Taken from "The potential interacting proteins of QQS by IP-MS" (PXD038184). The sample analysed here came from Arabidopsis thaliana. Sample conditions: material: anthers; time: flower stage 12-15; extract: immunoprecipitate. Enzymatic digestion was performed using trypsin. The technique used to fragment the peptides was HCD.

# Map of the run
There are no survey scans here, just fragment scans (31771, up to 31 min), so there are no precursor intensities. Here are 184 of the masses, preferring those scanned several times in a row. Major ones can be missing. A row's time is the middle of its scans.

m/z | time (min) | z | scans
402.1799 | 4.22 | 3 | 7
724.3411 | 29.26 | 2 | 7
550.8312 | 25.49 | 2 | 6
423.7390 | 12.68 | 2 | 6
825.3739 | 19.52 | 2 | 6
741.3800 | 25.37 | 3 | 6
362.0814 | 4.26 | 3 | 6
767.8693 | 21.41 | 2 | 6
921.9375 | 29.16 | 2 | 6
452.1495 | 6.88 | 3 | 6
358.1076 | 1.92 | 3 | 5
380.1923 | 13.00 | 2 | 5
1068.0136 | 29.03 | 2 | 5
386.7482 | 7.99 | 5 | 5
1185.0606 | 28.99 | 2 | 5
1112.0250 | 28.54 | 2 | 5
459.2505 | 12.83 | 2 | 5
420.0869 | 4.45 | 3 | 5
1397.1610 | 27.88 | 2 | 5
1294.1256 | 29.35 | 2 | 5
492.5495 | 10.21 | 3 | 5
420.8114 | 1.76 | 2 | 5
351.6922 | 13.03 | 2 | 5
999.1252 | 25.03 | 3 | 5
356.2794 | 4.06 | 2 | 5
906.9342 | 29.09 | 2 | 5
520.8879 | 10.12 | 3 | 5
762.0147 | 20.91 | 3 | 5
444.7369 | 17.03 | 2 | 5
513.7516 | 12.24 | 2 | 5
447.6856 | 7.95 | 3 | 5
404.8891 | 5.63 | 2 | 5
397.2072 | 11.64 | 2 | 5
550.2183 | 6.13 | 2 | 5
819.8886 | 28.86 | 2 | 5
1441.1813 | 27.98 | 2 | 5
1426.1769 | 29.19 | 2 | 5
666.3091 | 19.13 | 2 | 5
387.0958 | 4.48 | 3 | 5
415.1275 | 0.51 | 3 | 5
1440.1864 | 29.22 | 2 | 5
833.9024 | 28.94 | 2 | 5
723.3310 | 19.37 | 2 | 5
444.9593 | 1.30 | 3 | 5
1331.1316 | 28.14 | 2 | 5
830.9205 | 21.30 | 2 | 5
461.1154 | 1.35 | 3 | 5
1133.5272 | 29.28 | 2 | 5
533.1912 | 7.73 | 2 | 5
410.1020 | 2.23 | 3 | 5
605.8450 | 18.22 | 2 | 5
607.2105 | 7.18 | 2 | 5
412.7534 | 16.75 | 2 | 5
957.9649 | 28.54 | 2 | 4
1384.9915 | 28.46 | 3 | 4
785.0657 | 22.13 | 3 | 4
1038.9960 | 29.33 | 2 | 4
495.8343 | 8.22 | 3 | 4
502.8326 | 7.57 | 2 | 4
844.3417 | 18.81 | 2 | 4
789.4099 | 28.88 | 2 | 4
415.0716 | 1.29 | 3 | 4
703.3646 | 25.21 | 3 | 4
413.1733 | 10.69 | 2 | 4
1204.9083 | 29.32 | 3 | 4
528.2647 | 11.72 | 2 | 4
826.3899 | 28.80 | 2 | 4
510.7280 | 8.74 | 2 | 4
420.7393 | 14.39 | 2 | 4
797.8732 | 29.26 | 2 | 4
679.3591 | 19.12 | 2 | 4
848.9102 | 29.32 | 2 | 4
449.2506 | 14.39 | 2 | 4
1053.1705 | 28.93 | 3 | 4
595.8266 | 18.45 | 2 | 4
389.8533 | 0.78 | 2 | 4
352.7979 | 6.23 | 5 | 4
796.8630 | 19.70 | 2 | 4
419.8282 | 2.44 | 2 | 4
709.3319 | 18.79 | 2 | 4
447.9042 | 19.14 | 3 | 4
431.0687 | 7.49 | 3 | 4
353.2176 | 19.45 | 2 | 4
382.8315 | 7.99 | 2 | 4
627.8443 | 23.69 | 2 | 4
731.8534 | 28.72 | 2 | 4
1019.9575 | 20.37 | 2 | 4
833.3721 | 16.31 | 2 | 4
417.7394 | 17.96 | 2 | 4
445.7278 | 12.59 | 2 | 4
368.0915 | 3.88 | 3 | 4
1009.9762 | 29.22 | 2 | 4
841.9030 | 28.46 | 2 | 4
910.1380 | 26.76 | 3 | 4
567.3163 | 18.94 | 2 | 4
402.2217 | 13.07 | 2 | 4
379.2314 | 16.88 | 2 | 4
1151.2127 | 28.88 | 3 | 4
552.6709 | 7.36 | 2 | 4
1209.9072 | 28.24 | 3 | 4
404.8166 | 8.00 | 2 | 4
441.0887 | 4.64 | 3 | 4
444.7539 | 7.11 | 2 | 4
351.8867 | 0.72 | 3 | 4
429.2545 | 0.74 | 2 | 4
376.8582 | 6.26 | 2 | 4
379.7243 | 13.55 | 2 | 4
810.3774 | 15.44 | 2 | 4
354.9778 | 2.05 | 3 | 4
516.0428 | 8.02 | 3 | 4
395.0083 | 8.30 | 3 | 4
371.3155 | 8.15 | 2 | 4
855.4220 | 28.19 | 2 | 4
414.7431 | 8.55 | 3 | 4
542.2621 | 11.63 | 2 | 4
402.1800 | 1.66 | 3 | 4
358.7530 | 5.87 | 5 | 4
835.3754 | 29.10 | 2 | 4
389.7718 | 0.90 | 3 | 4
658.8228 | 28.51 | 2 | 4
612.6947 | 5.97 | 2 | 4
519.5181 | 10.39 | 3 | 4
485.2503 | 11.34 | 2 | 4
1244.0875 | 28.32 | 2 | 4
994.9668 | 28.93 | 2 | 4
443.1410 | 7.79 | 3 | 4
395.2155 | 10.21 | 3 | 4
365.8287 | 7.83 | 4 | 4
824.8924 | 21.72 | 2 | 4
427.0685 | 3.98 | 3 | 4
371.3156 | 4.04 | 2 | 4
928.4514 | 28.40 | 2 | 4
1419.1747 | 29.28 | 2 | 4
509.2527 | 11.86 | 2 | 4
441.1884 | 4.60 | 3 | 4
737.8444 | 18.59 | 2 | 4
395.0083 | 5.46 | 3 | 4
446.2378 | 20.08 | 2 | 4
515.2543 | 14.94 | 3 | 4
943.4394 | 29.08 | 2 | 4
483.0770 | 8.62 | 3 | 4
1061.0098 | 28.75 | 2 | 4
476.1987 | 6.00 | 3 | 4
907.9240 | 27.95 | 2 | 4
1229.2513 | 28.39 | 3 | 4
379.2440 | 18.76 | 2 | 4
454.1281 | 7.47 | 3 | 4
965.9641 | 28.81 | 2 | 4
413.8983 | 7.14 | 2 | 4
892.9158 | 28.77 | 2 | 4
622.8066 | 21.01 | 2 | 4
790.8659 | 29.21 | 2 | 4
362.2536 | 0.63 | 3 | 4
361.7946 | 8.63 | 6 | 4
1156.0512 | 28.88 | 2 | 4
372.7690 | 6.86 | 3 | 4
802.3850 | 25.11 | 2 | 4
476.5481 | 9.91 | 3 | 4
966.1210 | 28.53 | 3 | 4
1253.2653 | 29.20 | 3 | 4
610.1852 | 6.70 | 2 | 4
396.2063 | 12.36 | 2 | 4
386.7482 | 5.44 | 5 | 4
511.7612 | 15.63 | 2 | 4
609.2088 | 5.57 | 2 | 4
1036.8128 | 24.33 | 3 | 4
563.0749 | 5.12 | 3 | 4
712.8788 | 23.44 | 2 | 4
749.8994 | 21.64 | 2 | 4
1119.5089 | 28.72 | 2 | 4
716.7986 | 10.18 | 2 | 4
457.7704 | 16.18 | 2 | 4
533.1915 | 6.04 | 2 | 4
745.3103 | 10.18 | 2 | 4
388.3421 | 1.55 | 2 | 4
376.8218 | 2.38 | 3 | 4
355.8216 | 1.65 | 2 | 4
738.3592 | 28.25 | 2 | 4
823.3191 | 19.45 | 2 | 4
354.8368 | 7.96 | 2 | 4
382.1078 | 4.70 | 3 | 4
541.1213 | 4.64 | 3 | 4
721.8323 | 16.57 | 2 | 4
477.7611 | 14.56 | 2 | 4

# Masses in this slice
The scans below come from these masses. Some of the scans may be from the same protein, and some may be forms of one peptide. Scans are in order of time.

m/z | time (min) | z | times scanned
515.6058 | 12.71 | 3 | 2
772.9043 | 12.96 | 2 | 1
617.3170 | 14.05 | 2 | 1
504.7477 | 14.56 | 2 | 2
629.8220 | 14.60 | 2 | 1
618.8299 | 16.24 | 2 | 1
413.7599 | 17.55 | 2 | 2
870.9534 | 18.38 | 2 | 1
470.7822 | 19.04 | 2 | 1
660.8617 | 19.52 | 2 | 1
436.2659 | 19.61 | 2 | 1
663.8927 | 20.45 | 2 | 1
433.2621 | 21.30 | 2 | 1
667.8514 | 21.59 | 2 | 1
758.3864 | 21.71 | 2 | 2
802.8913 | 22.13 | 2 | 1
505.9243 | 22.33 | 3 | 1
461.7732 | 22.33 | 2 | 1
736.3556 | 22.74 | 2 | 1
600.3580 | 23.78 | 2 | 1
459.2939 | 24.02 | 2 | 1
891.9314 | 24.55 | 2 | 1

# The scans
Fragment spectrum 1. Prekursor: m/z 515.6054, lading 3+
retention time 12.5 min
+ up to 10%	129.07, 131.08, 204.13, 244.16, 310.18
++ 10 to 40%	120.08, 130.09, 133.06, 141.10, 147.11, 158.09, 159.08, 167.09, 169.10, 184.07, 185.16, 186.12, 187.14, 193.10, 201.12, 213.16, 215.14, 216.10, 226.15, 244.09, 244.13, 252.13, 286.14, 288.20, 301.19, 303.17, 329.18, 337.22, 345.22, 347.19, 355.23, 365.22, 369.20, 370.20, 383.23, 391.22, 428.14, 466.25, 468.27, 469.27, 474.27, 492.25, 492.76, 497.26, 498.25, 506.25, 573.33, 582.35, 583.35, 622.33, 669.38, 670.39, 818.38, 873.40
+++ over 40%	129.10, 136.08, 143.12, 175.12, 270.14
Best hit: [+57.0215]-TKGEAGTGNVVEAVR
Match confidence: very weak, 35%
Source protein: Pyridoxal 5'-phosphate synthase subunit PDX1.1 (PDX11, O80448), if the peptide is right
Identified fragments:
a1 131.08
y1-NH3 158.09
b1 159.08
y1 175.12
b2-NH3 270.14
y3 345.22
y4 474.27
y5 573.33
b9 873.40

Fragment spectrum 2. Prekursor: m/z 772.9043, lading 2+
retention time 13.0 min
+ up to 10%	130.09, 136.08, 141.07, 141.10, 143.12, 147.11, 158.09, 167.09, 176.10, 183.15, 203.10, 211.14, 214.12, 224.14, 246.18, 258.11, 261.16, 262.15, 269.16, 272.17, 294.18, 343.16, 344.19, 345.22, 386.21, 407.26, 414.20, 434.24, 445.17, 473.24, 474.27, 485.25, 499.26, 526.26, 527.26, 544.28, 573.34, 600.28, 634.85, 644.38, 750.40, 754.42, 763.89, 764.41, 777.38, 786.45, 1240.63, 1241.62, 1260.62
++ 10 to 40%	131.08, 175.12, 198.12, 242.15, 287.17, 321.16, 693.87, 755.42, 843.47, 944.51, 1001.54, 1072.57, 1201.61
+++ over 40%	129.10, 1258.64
Best hit: [+57.0215]-TKGEAGTGNVVEAVR
Match confidence: moderate, 80%
Source protein: Pyridoxal 5'-phosphate synthase subunit PDX1.1 (PDX11, O80448), if the peptide is right
Identified fragments:
a1 131.08
y1-NH3 158.09
y1 175.12
int. NV 214.12
int. GEA 258.11
b2-H2O 269.16
b2 287.17
b7-NH3++ 343.16
b3 344.19
y3 345.22
int. KGEA 386.21
b4 473.24
y4 474.27
b5-H2O 526.26
b5 544.28
y5 573.34
y14++ 693.87
p-H2O++ 763.89
y7 786.45
y8 843.47
y9 944.51
y10 1001.54
y11 1072.57
y12 1201.61
y13-H2O 1240.63
y13-NH3 1241.62
y13 1258.64

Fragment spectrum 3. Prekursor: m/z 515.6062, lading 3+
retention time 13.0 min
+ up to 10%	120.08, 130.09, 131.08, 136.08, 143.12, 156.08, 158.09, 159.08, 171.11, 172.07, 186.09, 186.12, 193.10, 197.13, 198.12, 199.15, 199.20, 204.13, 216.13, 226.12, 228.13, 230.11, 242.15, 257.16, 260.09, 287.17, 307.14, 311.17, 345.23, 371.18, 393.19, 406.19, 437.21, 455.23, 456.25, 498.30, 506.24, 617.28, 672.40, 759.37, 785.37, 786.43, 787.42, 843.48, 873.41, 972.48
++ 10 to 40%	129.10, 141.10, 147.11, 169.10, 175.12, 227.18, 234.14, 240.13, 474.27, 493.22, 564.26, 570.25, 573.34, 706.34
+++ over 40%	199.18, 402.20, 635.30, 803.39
Best hit: [+57.0215]-TKGEAGTGNVVEAVR
Match confidence: moderate, 80%
Source protein: Pyridoxal 5'-phosphate synthase subunit PDX1.1 (PDX11, O80448), if the peptide is right
Identified fragments:
a1 131.08
y1-NH3 158.09
b1 159.08
y1 175.12
y2-NH3 257.16
b2 287.17
y3 345.23
b8-H2O++ 371.18
b9++ 437.21
b4-H2O 455.23
y4-H2O 456.25
y4 474.27
y5 573.34
y6 672.40
b8 759.37
y8 843.48
b9 873.41
b10 972.48

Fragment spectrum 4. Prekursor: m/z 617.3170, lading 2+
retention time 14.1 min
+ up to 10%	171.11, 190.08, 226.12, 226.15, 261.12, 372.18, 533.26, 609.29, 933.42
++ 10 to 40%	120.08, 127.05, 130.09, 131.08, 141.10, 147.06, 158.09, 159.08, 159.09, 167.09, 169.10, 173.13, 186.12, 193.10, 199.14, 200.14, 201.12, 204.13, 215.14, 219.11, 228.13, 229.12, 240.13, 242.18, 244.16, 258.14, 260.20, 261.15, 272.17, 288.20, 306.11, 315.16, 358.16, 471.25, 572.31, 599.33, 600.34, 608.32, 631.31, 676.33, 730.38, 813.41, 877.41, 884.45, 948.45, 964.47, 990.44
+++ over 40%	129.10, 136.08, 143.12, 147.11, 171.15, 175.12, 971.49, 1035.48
Best hit: VVSAM[+15.9949]VNNDLR
Match confidence: very strong, 99%
Source protein: Protein transport protein SEC31 homolog B (SEC31B, Q8L611)
Identified fragments:
y1-NH3 158.09
a2 171.15
y1 175.12
b2 199.14
int. VSA-H2O 240.13
int. VSA 258.14
y2 288.20
int. SAM[+15.9949] 306.11
y5 631.31
y6 730.38
y7-CH4SO 813.41
y7 877.41
y8-CH4SO 884.45
y8 948.45
y9-CH4SO 971.49
y9 1035.48

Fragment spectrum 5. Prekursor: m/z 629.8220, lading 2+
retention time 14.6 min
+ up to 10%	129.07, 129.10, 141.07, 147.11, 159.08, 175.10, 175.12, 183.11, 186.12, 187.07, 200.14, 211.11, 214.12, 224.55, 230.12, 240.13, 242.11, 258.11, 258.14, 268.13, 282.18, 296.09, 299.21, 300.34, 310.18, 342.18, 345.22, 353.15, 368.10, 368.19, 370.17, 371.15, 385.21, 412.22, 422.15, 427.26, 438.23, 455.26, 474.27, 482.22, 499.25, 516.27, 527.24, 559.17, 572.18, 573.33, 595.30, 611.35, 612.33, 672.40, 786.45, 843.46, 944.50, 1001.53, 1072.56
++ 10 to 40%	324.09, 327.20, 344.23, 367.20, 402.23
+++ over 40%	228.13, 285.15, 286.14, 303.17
Best hit: GEAGTGNVVEAVR
Match confidence: strong, 90%
Source protein: Pyridoxal 5'-phosphate synthase subunit PDX1.1 (PDX11, O80448)
Identified fragments:
a2 159.08
y1 175.12
b2 187.07
a3 230.12
b3 258.11
y3 345.22
y4 474.27
y5 573.33
y6 672.40
y7 786.45
y8 843.46
y9 944.50
y10 1001.53
y11 1072.56

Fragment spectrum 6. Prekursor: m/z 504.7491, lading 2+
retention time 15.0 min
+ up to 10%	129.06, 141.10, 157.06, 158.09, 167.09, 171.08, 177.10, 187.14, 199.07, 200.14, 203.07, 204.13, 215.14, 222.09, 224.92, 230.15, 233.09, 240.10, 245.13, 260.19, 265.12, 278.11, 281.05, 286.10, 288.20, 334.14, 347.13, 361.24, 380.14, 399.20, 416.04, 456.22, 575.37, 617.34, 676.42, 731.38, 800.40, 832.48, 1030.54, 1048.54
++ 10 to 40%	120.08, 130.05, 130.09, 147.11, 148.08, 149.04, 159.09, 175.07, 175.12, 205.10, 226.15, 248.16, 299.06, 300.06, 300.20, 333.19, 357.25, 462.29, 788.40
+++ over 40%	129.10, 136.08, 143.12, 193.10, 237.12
Best hit: [+57.0215]-YGNANVWK
Match confidence: strong, 85%
Source protein: Serine/threonine-protein phosphatase PP2A-3 catalytic subunit (PP2A3, Q07100) (or a close relative)
Identified fragments:
y1-H2O 129.10
y1-NH3 130.09
imm Y 136.08
y1 147.11
imm W 159.09
a1 193.10
b2 278.11
y2 333.19
int. NANV 399.20
y5 617.34
y6 731.38
y7 788.40

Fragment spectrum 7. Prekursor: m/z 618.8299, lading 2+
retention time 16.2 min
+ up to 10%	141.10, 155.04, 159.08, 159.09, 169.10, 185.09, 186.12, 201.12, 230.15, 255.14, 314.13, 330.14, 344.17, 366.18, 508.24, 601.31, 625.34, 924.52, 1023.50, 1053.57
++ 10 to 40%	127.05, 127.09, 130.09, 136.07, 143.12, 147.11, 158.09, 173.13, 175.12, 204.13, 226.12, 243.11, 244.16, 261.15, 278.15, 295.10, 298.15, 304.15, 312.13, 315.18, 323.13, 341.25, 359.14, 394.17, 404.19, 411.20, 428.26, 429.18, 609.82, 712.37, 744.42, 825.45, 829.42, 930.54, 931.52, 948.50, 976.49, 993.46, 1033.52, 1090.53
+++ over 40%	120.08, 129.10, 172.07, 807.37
Best hit: not identified

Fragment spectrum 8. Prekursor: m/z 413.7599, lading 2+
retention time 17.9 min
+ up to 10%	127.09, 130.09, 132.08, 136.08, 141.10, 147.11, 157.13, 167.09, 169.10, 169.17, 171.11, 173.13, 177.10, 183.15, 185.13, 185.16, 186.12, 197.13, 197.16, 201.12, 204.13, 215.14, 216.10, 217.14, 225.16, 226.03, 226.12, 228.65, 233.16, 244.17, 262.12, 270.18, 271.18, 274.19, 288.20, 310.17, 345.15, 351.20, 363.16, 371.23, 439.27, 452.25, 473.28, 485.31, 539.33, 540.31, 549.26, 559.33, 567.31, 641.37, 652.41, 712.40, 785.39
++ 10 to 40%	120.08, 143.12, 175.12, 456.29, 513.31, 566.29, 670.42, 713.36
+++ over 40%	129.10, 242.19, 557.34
Best hit: [+57.0215]-VLTPALR
Match confidence: strong, 85%
Source protein: hypothetical protein (AN1_LOCUS6189, A0A654EN28)
Identified fragments:
a1 129.10
int. PA-CO 141.10
int. AL-CO 157.13
int. PA 169.10
y1 175.12
int. AL 185.13
int. LT-H2O 197.13
int. LT 215.14
y4++ 228.65
a2 242.19
b2 270.18
y2-NH3 271.18
y2 288.20
b3 371.23
y4-NH3 439.27
y4 456.29
y5-NH3 540.31
y5 557.34
y6 670.42

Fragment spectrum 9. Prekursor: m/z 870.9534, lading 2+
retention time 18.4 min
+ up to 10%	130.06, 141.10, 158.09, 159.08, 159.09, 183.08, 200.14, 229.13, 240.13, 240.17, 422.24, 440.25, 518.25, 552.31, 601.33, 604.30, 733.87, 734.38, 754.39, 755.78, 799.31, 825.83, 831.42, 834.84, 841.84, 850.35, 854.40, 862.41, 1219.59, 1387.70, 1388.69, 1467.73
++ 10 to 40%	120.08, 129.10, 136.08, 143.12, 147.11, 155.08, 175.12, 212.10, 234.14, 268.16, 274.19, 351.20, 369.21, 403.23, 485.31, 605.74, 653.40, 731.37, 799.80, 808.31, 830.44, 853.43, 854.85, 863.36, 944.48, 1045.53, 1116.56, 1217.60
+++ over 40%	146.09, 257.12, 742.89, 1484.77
Best hit: [+57.0215]-AQPGLTATNVNVDEVR
Match confidence: very weak, 35%
Source protein: hypothetical protein (AN1_LOCUS6189, A0A654EN28), if the peptide is right
Identified fragments:
int. PG 155.08
y1-NH3 158.09
y1 175.12
a2 229.13
b2 257.12
int. PGL 268.16
y2 274.19
int. PGLT 369.21
y3 403.23
int. PGLTA 440.25
y4 518.25
y6 731.37
y14-H2O++ 733.87
y14++ 742.89
y7 830.44
y8 944.48
y9 1045.53
y10 1116.56
y11 1217.60
y13 1387.70
y14 1484.77

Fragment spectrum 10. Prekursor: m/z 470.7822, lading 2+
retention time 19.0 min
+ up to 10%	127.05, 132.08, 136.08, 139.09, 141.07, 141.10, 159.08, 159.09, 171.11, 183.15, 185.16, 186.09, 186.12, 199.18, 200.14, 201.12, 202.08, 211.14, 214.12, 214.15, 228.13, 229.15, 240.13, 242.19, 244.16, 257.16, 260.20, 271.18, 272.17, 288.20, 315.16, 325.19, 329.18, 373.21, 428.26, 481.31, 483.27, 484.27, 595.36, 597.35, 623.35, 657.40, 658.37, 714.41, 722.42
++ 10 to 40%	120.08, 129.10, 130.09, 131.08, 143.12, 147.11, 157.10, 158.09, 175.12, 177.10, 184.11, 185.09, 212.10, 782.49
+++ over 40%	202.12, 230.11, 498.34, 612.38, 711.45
Best hit: [+57.0215]-TAVNPLLR
Match confidence: strong, 85%
Source protein: Photosystem I reaction center subunit XI, chloroplastic (PSAL, Q9SUI4)
Identified fragments:
a1 131.08
int. AV-CO 143.12
y1-NH3 158.09
b1 159.08
int. AV 171.11
y1 175.12
int. PL-CO 183.15
int. VN-CO 186.12
a2 202.12
int. PL 211.14
b2-H2O 212.10
int. VN 214.12
b2 230.11
y2-NH3 271.18
y2 288.20
int. NPL 325.19
b3 329.18
y4-NH3 481.31
y4 498.34
y5-NH3 595.36
y5 612.38
y6 711.45
y7 782.49

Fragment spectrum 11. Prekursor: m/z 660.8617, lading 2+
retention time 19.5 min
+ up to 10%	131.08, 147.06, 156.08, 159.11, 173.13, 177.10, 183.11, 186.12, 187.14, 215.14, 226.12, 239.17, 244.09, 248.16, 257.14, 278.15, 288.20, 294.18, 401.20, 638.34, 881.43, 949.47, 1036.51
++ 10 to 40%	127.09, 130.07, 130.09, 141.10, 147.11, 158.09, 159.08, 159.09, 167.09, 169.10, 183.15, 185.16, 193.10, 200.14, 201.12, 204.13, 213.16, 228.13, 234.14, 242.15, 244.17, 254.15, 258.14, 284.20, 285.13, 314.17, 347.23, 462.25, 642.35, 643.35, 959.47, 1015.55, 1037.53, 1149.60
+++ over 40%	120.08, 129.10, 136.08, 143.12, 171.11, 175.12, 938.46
Best hit: VALVGD[+57.0215]AAGYVTK
Match confidence: moderate, 70%
Source protein: Geranylgeranyl diphosphate reductase, chloroplastic (CHLP, Q9CA67), if the peptide is right
Identified fragments:
y1-H2O 129.10
y1-NH3 130.09
imm Y 136.08
a2 143.12
y1 147.11
b2 171.11
y2 248.16
b3 284.20
y3 347.23
y6 638.34
y8 881.43
y9 938.46
y10 1037.53

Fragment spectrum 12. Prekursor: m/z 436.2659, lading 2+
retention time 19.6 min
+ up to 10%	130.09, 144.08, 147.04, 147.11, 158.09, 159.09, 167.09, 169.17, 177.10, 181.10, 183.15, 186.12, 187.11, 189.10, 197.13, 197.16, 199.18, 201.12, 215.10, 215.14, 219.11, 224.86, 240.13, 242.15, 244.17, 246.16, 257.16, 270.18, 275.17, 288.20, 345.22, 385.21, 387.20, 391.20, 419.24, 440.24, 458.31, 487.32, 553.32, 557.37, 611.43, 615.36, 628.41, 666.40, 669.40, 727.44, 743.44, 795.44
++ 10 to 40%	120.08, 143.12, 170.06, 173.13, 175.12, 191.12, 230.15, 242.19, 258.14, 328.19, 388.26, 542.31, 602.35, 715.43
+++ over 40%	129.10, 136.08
Best hit: [+57.0215]-VLDVLQK
Match confidence: strong, 90%
Source protein: Geranylgeranyl diphosphate reductase, chloroplastic (CHLP, Q9CA67) (or a close relative)
Identified fragments:
a1 129.10
y1-NH3 130.09
y1 147.11
a2 242.19
y4++ 244.17
y2-H2O 257.16
y2-NH3 258.14
b2 270.18
y2 275.17
int. LDV 328.19
b3 385.21
y3 388.26
y4 487.32
y5 602.35
y6 715.43

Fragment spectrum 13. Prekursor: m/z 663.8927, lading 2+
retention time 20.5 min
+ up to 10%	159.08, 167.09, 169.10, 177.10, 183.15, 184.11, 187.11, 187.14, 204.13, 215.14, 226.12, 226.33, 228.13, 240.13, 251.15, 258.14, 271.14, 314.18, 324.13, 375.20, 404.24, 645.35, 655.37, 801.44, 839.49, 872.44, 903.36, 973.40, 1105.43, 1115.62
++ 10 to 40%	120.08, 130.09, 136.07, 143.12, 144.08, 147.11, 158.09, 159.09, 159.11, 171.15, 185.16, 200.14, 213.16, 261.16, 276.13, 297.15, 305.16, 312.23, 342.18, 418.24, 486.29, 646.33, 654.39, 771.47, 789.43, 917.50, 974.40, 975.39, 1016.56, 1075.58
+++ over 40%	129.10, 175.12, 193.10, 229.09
Best hit: KAENIVALLNNK
Match confidence: strong, 90%
Source protein: Clathrin interactor EPSIN 1 (EPSIN1, Q8VY07)
Identified fragments:
y1-H2O 129.10
y1-NH3 130.09
y1 147.11
b2 200.14
y2 261.16
y3 375.20
b6 655.37
y7 771.47
b8 839.49

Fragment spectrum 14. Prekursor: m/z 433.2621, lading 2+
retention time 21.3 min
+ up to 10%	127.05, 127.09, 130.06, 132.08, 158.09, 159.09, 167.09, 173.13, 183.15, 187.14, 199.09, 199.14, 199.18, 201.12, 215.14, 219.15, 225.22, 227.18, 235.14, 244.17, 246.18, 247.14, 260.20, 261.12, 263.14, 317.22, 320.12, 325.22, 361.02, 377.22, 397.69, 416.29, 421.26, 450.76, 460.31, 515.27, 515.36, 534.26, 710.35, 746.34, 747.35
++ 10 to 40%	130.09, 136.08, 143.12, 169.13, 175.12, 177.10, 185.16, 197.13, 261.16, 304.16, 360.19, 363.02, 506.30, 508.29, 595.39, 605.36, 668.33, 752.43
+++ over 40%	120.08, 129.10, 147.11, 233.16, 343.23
Best hit: LFVYPVK
Match confidence: very strong, 99%
Source protein: hypothetical protein (AN1_LOCUS6189, A0A654EN28)
Identified fragments:
imm F 120.08
y1-H2O 129.10
y1-NH3 130.09
imm Y 136.08
y1 147.11
int. PV-CO 169.13
int. PV 197.13
int. FV-CO 219.15
a2 233.16
int. VY-CO 235.14
y2 246.18
int. FV 247.14
int. YP 261.12
b2 261.16
int. VY 263.14
y3-H2O 325.22
y3 343.23
int. VYP 360.19
y4 506.30
y5 605.36
y6 752.43

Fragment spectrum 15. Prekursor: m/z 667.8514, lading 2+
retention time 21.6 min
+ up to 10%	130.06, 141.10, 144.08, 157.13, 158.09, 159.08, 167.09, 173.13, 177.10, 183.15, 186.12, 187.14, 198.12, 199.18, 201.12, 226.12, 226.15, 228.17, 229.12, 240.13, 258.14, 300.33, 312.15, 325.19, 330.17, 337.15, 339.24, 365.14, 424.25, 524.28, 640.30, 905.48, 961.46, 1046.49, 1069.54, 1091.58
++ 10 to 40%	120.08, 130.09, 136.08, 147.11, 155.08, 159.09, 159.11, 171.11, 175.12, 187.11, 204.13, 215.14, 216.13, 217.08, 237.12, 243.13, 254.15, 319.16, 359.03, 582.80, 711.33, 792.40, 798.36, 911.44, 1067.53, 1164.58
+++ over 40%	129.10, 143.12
Best hit: [+57.0215]-IPGVISASSFDGK
Match confidence: strong, 90%
Source protein: Protein transport protein SEC31 homolog B (SEC31B, Q8L611)
Identified fragments:
imm F 120.08
y1-H2O 129.10
y1-NH3 130.09
a1 143.12
y1 147.11
int. PG 155.08
int. SA 159.08
b1 171.11
int. IS-CO 173.13
y2-H2O 186.12
y2-NH3 187.11
int. IS 201.12
y2 204.13
int. PGV 254.15
y3 319.16
b3 325.19
b4 424.25
y12++ 582.80
y6 640.30
y7 711.33
y8 798.36
y9 911.44
y11 1067.53
y12 1164.58

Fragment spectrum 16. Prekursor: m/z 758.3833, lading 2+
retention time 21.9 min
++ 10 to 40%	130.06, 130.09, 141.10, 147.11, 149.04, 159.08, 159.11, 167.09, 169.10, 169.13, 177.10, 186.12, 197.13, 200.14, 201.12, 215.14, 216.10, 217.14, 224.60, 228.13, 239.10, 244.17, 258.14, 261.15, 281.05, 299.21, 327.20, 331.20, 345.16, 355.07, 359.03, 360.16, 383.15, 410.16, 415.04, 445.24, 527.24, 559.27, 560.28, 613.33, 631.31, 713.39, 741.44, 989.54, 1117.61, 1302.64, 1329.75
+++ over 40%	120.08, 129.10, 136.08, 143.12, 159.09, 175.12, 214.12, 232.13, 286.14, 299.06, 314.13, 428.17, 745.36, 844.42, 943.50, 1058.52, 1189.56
Best hit: GGVIMDVVNAE[+57.0215]QAR
Match confidence: moderate, 70%
Source protein: Pyridoxal 5'-phosphate synthase subunit PDX1.1 (PDX11, O80448) (or a close relative), if the peptide is right
Identified fragments:
y1 175.12
a3 186.12
b3 214.12
a4 299.21
b4 327.20
int. IMD 360.16
y4 560.28
y5 631.31
y6 745.36
y7 844.42
y8 943.50
y9 1058.52
y10 1189.56
y11 1302.64

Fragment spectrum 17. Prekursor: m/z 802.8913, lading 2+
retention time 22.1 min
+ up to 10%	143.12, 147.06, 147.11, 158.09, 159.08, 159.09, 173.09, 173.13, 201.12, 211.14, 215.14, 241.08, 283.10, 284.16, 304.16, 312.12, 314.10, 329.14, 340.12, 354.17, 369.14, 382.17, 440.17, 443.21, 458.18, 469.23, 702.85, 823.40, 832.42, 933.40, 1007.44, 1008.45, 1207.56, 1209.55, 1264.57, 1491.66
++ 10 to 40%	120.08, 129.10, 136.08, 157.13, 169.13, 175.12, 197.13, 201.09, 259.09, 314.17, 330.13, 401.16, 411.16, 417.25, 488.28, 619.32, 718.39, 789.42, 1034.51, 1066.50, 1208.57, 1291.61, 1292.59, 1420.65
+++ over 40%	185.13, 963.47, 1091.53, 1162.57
Best hit: IAEEAGAC[+71.0371]AVMALER
Match confidence: strong, 90%
Source protein: Pyridoxal 5'-phosphate synthase subunit PDX1.1 (PDX11, O80448) (or a close relative)
Identified fragments:
a2 157.13
y1-NH3 158.09
int. AE-CO 173.09
y1 175.12
b2 185.13
int. AE 201.09
int. EE-H2O 241.08
int. EE 259.09
y2 304.16
int. AEE-H2O 312.12
b3 314.17
int. EAGA 329.14
int. AEE 330.13
int. AEEA 401.16
y3 417.25
b4 443.21
y4 488.28
y5 619.32
y6 718.39
y7 789.42
y8 963.47
y9 1034.51
y10 1091.53
y11 1162.57
y12 1291.61
y13 1420.65

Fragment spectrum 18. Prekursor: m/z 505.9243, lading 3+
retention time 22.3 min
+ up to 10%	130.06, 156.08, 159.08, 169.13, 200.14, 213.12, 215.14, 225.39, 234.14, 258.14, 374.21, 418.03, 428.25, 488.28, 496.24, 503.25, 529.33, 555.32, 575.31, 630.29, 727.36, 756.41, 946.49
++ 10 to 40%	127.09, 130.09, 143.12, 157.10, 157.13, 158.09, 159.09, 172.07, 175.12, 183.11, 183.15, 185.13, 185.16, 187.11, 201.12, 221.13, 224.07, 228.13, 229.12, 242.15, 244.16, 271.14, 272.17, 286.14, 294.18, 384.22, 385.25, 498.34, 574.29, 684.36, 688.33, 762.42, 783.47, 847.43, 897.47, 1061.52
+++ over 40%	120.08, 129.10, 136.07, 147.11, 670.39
Best hit: [+57.0215]-GGVIMDVVNAEQAR
Match confidence: weak, 40%
Source protein: Pyridoxal 5'-phosphate synthase subunit PDX1.1 (PDX11, O80448) (or a close relative), if the peptide is right
Identified fragments:
y1-NH3 158.09
b2 172.07
y1 175.12
b3 271.14
y3 374.21
b4 384.22
y4 503.25
y5 574.29
b6 630.29
y6 688.33

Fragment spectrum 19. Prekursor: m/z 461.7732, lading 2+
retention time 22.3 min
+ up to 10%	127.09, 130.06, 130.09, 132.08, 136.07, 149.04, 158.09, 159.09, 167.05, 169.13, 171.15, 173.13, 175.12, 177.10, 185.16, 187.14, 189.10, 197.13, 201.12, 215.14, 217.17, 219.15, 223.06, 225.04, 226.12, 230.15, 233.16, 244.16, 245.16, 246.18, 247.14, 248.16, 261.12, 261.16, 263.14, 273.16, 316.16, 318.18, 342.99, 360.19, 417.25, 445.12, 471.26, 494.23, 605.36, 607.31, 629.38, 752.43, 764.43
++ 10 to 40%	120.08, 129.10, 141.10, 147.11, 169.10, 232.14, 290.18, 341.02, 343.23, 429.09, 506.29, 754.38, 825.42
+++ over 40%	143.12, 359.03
Compared with scan 14, this peptide measures about 57.02 Da heavier. Recurring here: that scan's y1, y2, y3, y4, y5 and y6. Shifted by that mass: that scan's b2 to 318.18.
Best hit: [+57.0215]-LFVYPVK
Match confidence: strong, 85%
Source protein: hypothetical protein (AN1_LOCUS6189, A0A654EN28)
Identified fragments:
imm F 120.08
y1-H2O 129.10
y1-NH3 130.09
imm Y 136.07
a1 143.12
y1 147.11
y2 246.18
a2 290.18
b2 318.18
y3 343.23
int. VYP 360.19
b3 417.25
y4 506.29
y5 605.36
y6 752.43

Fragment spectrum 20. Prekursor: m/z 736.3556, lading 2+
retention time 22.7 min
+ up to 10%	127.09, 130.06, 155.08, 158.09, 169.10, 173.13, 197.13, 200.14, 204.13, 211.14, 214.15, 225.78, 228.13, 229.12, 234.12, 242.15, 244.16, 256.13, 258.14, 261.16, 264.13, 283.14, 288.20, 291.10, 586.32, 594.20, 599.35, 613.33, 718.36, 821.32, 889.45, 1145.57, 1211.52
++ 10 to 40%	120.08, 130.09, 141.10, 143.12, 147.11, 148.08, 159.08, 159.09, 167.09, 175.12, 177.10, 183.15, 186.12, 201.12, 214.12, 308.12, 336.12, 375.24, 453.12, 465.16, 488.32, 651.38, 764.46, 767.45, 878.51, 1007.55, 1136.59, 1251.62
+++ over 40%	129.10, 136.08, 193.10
Best hit: [+57.0215]-YDEENIYISIR
Match confidence: strong, 85%
Source protein: hypothetical protein (AN1_LOCUS6189, A0A654EN28)
Identified fragments:
imm Y 136.08
y1-NH3 158.09
int. IS-CO 173.13
y1 175.12
a1 193.10
int. NI-CO 200.14
int. IS 201.12
int. NI 228.13
y2 288.20
a2 308.12
b2 336.12
y3 375.24
b3 465.16
y4 488.32
b4 594.20
y5 651.38
y6 764.46
b6 821.32
y7 878.51
y8 1007.55
y9 1136.59
y10 1251.62

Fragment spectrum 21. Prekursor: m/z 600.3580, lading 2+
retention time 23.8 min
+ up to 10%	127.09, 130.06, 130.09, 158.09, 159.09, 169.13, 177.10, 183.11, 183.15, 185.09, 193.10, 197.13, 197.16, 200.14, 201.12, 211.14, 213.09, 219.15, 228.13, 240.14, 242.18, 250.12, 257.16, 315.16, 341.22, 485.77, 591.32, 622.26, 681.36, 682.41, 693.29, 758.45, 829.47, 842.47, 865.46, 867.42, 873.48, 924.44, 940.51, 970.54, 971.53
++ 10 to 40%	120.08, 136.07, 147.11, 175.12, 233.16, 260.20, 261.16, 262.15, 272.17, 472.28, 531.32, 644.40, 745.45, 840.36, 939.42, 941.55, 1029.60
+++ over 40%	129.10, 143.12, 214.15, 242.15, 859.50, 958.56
Best hit: [+57.0215]-LAVNTIGSLVR
Match confidence: moderate, 80%
Source protein: Geranylgeranyl diphosphate reductase, chloroplastic (CHLP, Q9CA67), if the peptide is right
Identified fragments:
a1 143.12
y1-NH3 158.09
y1 175.12
int. SL-H2O 183.11
int. SL 201.12
a2 214.15
b2 242.15
y2-NH3 257.16
int. VNT 315.16
b3 341.22
y5 531.32
y6 644.40
y7 745.45
y8-NH3 842.47
y8 859.50
y9-NH3 941.55
y9 958.56
y10 1029.60

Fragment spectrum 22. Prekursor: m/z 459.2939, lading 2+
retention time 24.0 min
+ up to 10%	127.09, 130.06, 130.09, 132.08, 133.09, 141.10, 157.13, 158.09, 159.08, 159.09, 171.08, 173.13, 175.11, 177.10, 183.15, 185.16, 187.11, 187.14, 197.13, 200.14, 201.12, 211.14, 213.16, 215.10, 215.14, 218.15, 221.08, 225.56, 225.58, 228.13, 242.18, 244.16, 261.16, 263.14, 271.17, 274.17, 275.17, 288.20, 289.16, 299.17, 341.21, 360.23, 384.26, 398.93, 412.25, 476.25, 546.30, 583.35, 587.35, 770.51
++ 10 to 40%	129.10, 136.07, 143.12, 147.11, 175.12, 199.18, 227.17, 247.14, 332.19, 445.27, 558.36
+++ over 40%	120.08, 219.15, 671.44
Best hit: FVIIIGGAK
Match confidence: very strong, 99%
Source protein: Serine hydrolase domain-containing protein (C24_LOCUS19078, A0A5S9XVT5)
Identified fragments:
imm F 120.08
y1-H2O 129.10
y1-NH3 130.09
y1 147.11
int. VI-CO 185.16
int. II-CO 199.18
y2-H2O 200.14
y2-NH3 201.12
int. VI 213.16
y2 218.15
a2 219.15
int. II 227.17
int. IGG 228.13
b2 247.14
y3 275.17
int. IGGA 299.17
y4 332.19
int. IIGG 341.21
b3 360.23
y5 445.27
y6 558.36
y7 671.44
y8 770.51

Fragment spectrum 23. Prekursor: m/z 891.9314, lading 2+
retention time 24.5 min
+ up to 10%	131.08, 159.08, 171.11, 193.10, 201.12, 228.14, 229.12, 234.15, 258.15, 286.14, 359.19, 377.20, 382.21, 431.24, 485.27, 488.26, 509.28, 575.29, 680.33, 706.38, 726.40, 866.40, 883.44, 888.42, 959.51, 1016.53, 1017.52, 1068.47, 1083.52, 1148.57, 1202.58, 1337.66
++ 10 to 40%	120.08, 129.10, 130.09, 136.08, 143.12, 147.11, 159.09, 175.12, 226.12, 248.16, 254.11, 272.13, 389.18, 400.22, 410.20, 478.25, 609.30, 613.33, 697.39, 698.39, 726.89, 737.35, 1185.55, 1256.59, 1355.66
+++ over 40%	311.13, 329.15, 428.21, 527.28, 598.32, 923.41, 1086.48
Best hit: [+42.0106]-AGTGVVAVYGEGAMTETK
Match confidence: very strong, 99%
Source protein: Pyridoxal 5'-phosphate synthase subunit PDX1.1 (PDX11, O80448) (or a close relative)
Identified fragments:
y1-H2O 129.10
y1-NH3 130.09
int. GT-CO 131.08
imm Y 136.08
int. VA-CO 143.12
y1 147.11
int. GT 159.08
int. VA 171.11
y2 248.16
b3-H2O 254.11
int. TGV 258.15
b3 272.13
b4-H2O 311.13
b4 329.15
y3-H2O 359.19
y3 377.20
a5 400.22
b5-H2O 410.20
b5 428.21
y4 478.25
b6-H2O 509.28
b6 527.28
b7 598.32
y5 609.30
y6 680.33
b8 697.39
y7 737.35
y8 866.40
y9 923.41
y10-H2O 1068.47
y10 1086.48
y11 1185.55
y12 1256.59
y13-H2O 1337.66
y13 1355.66

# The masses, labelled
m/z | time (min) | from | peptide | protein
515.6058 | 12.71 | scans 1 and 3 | [+57.0215]-TKGEAGTGNVVEAVR (uncertain) | PDX11, if the peptide is right
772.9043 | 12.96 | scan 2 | [+57.0215]-TKGEAGTGNVVEAVR (uncertain) | PDX11, if the peptide is right
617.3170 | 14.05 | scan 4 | VVSAM[+15.9949]VNNDLR | SEC31B
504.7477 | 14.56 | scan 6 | [+57.0215]-YGNANVWK | PP2A3 (or a close relative)
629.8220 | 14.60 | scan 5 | GEAGTGNVVEAVR | PDX11
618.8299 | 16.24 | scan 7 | unknown | -
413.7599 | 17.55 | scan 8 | [+57.0215]-VLTPALR | hypothetical protein (A0A654EN28)
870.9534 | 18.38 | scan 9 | [+57.0215]-AQPGLTATNVNVDEVR (only a guess) | hypothetical protein (A0A654EN28), if the peptide is right
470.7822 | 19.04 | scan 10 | [+57.0215]-TAVNPLLR | PSAL
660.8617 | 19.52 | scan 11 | VALVGD[+57.0215]AAGYVTK (uncertain) | CHLP, if the peptide is right
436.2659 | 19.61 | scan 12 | [+57.0215]-VLDVLQK | CHLP (or a close relative)
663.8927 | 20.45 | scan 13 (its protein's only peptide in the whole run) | KAENIVALLNNK | EPSIN1 (rests on one peptide)
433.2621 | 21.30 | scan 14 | LFVYPVK | hypothetical protein (A0A654EN28)
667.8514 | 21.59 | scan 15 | [+57.0215]-IPGVISASSFDGK | SEC31B
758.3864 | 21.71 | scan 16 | GGVIMDVVNAE[+57.0215]QAR (uncertain) | PDX11 (or a close relative), if the peptide is right
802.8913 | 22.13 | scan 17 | IAEEAGAC[+71.0371]AVMALER | PDX11 (or a close relative)
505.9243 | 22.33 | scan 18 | [+57.0215]-GGVIMDVVNAEQAR (only a guess) | PDX11 (or a close relative), if the peptide is right
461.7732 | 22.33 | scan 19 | [+57.0215]-LFVYPVK | hypothetical protein (A0A654EN28)
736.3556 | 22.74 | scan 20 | [+57.0215]-YDEENIYISIR | hypothetical protein (A0A654EN28)
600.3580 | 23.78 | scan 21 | [+57.0215]-LAVNTIGSLVR (uncertain) | CHLP, if the peptide is right
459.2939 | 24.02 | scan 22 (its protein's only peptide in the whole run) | FVIIIGGAK | Serine hydrolase domain-containing protein (A0A5S9XVT5) (rests on one peptide)
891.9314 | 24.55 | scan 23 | [+42.0106]-AGTGVVAVYGEGAMTETK | PDX11 (or a close relative)

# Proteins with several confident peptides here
- Scans 4 and 15: 2 peptides of Protein transport protein SEC31 homolog B (SEC31B, Q8L611). These scans cover residues 318-330 and 623-633 of its 1104 residues.
- Scans 5, 17 and 23: 3 peptides of Pyridoxal 5'-phosphate synthase subunit PDX1.1 (PDX11, O80448). These scans cover residues 2-19, 50-64 and 167-179 of its 309 residues. 2 of the peptides could also come from a close relative. Scans 1, 2, 3, 16 and 18 may belong here too.
- Scans 8, 14, 19 and 20: 3 peptides of hypothetical protein (AN1_LOCUS6189, A0A654EN28). These scans cover residues 170-176 and 178-195 of its 287 residues. Scan 9 may belong here too.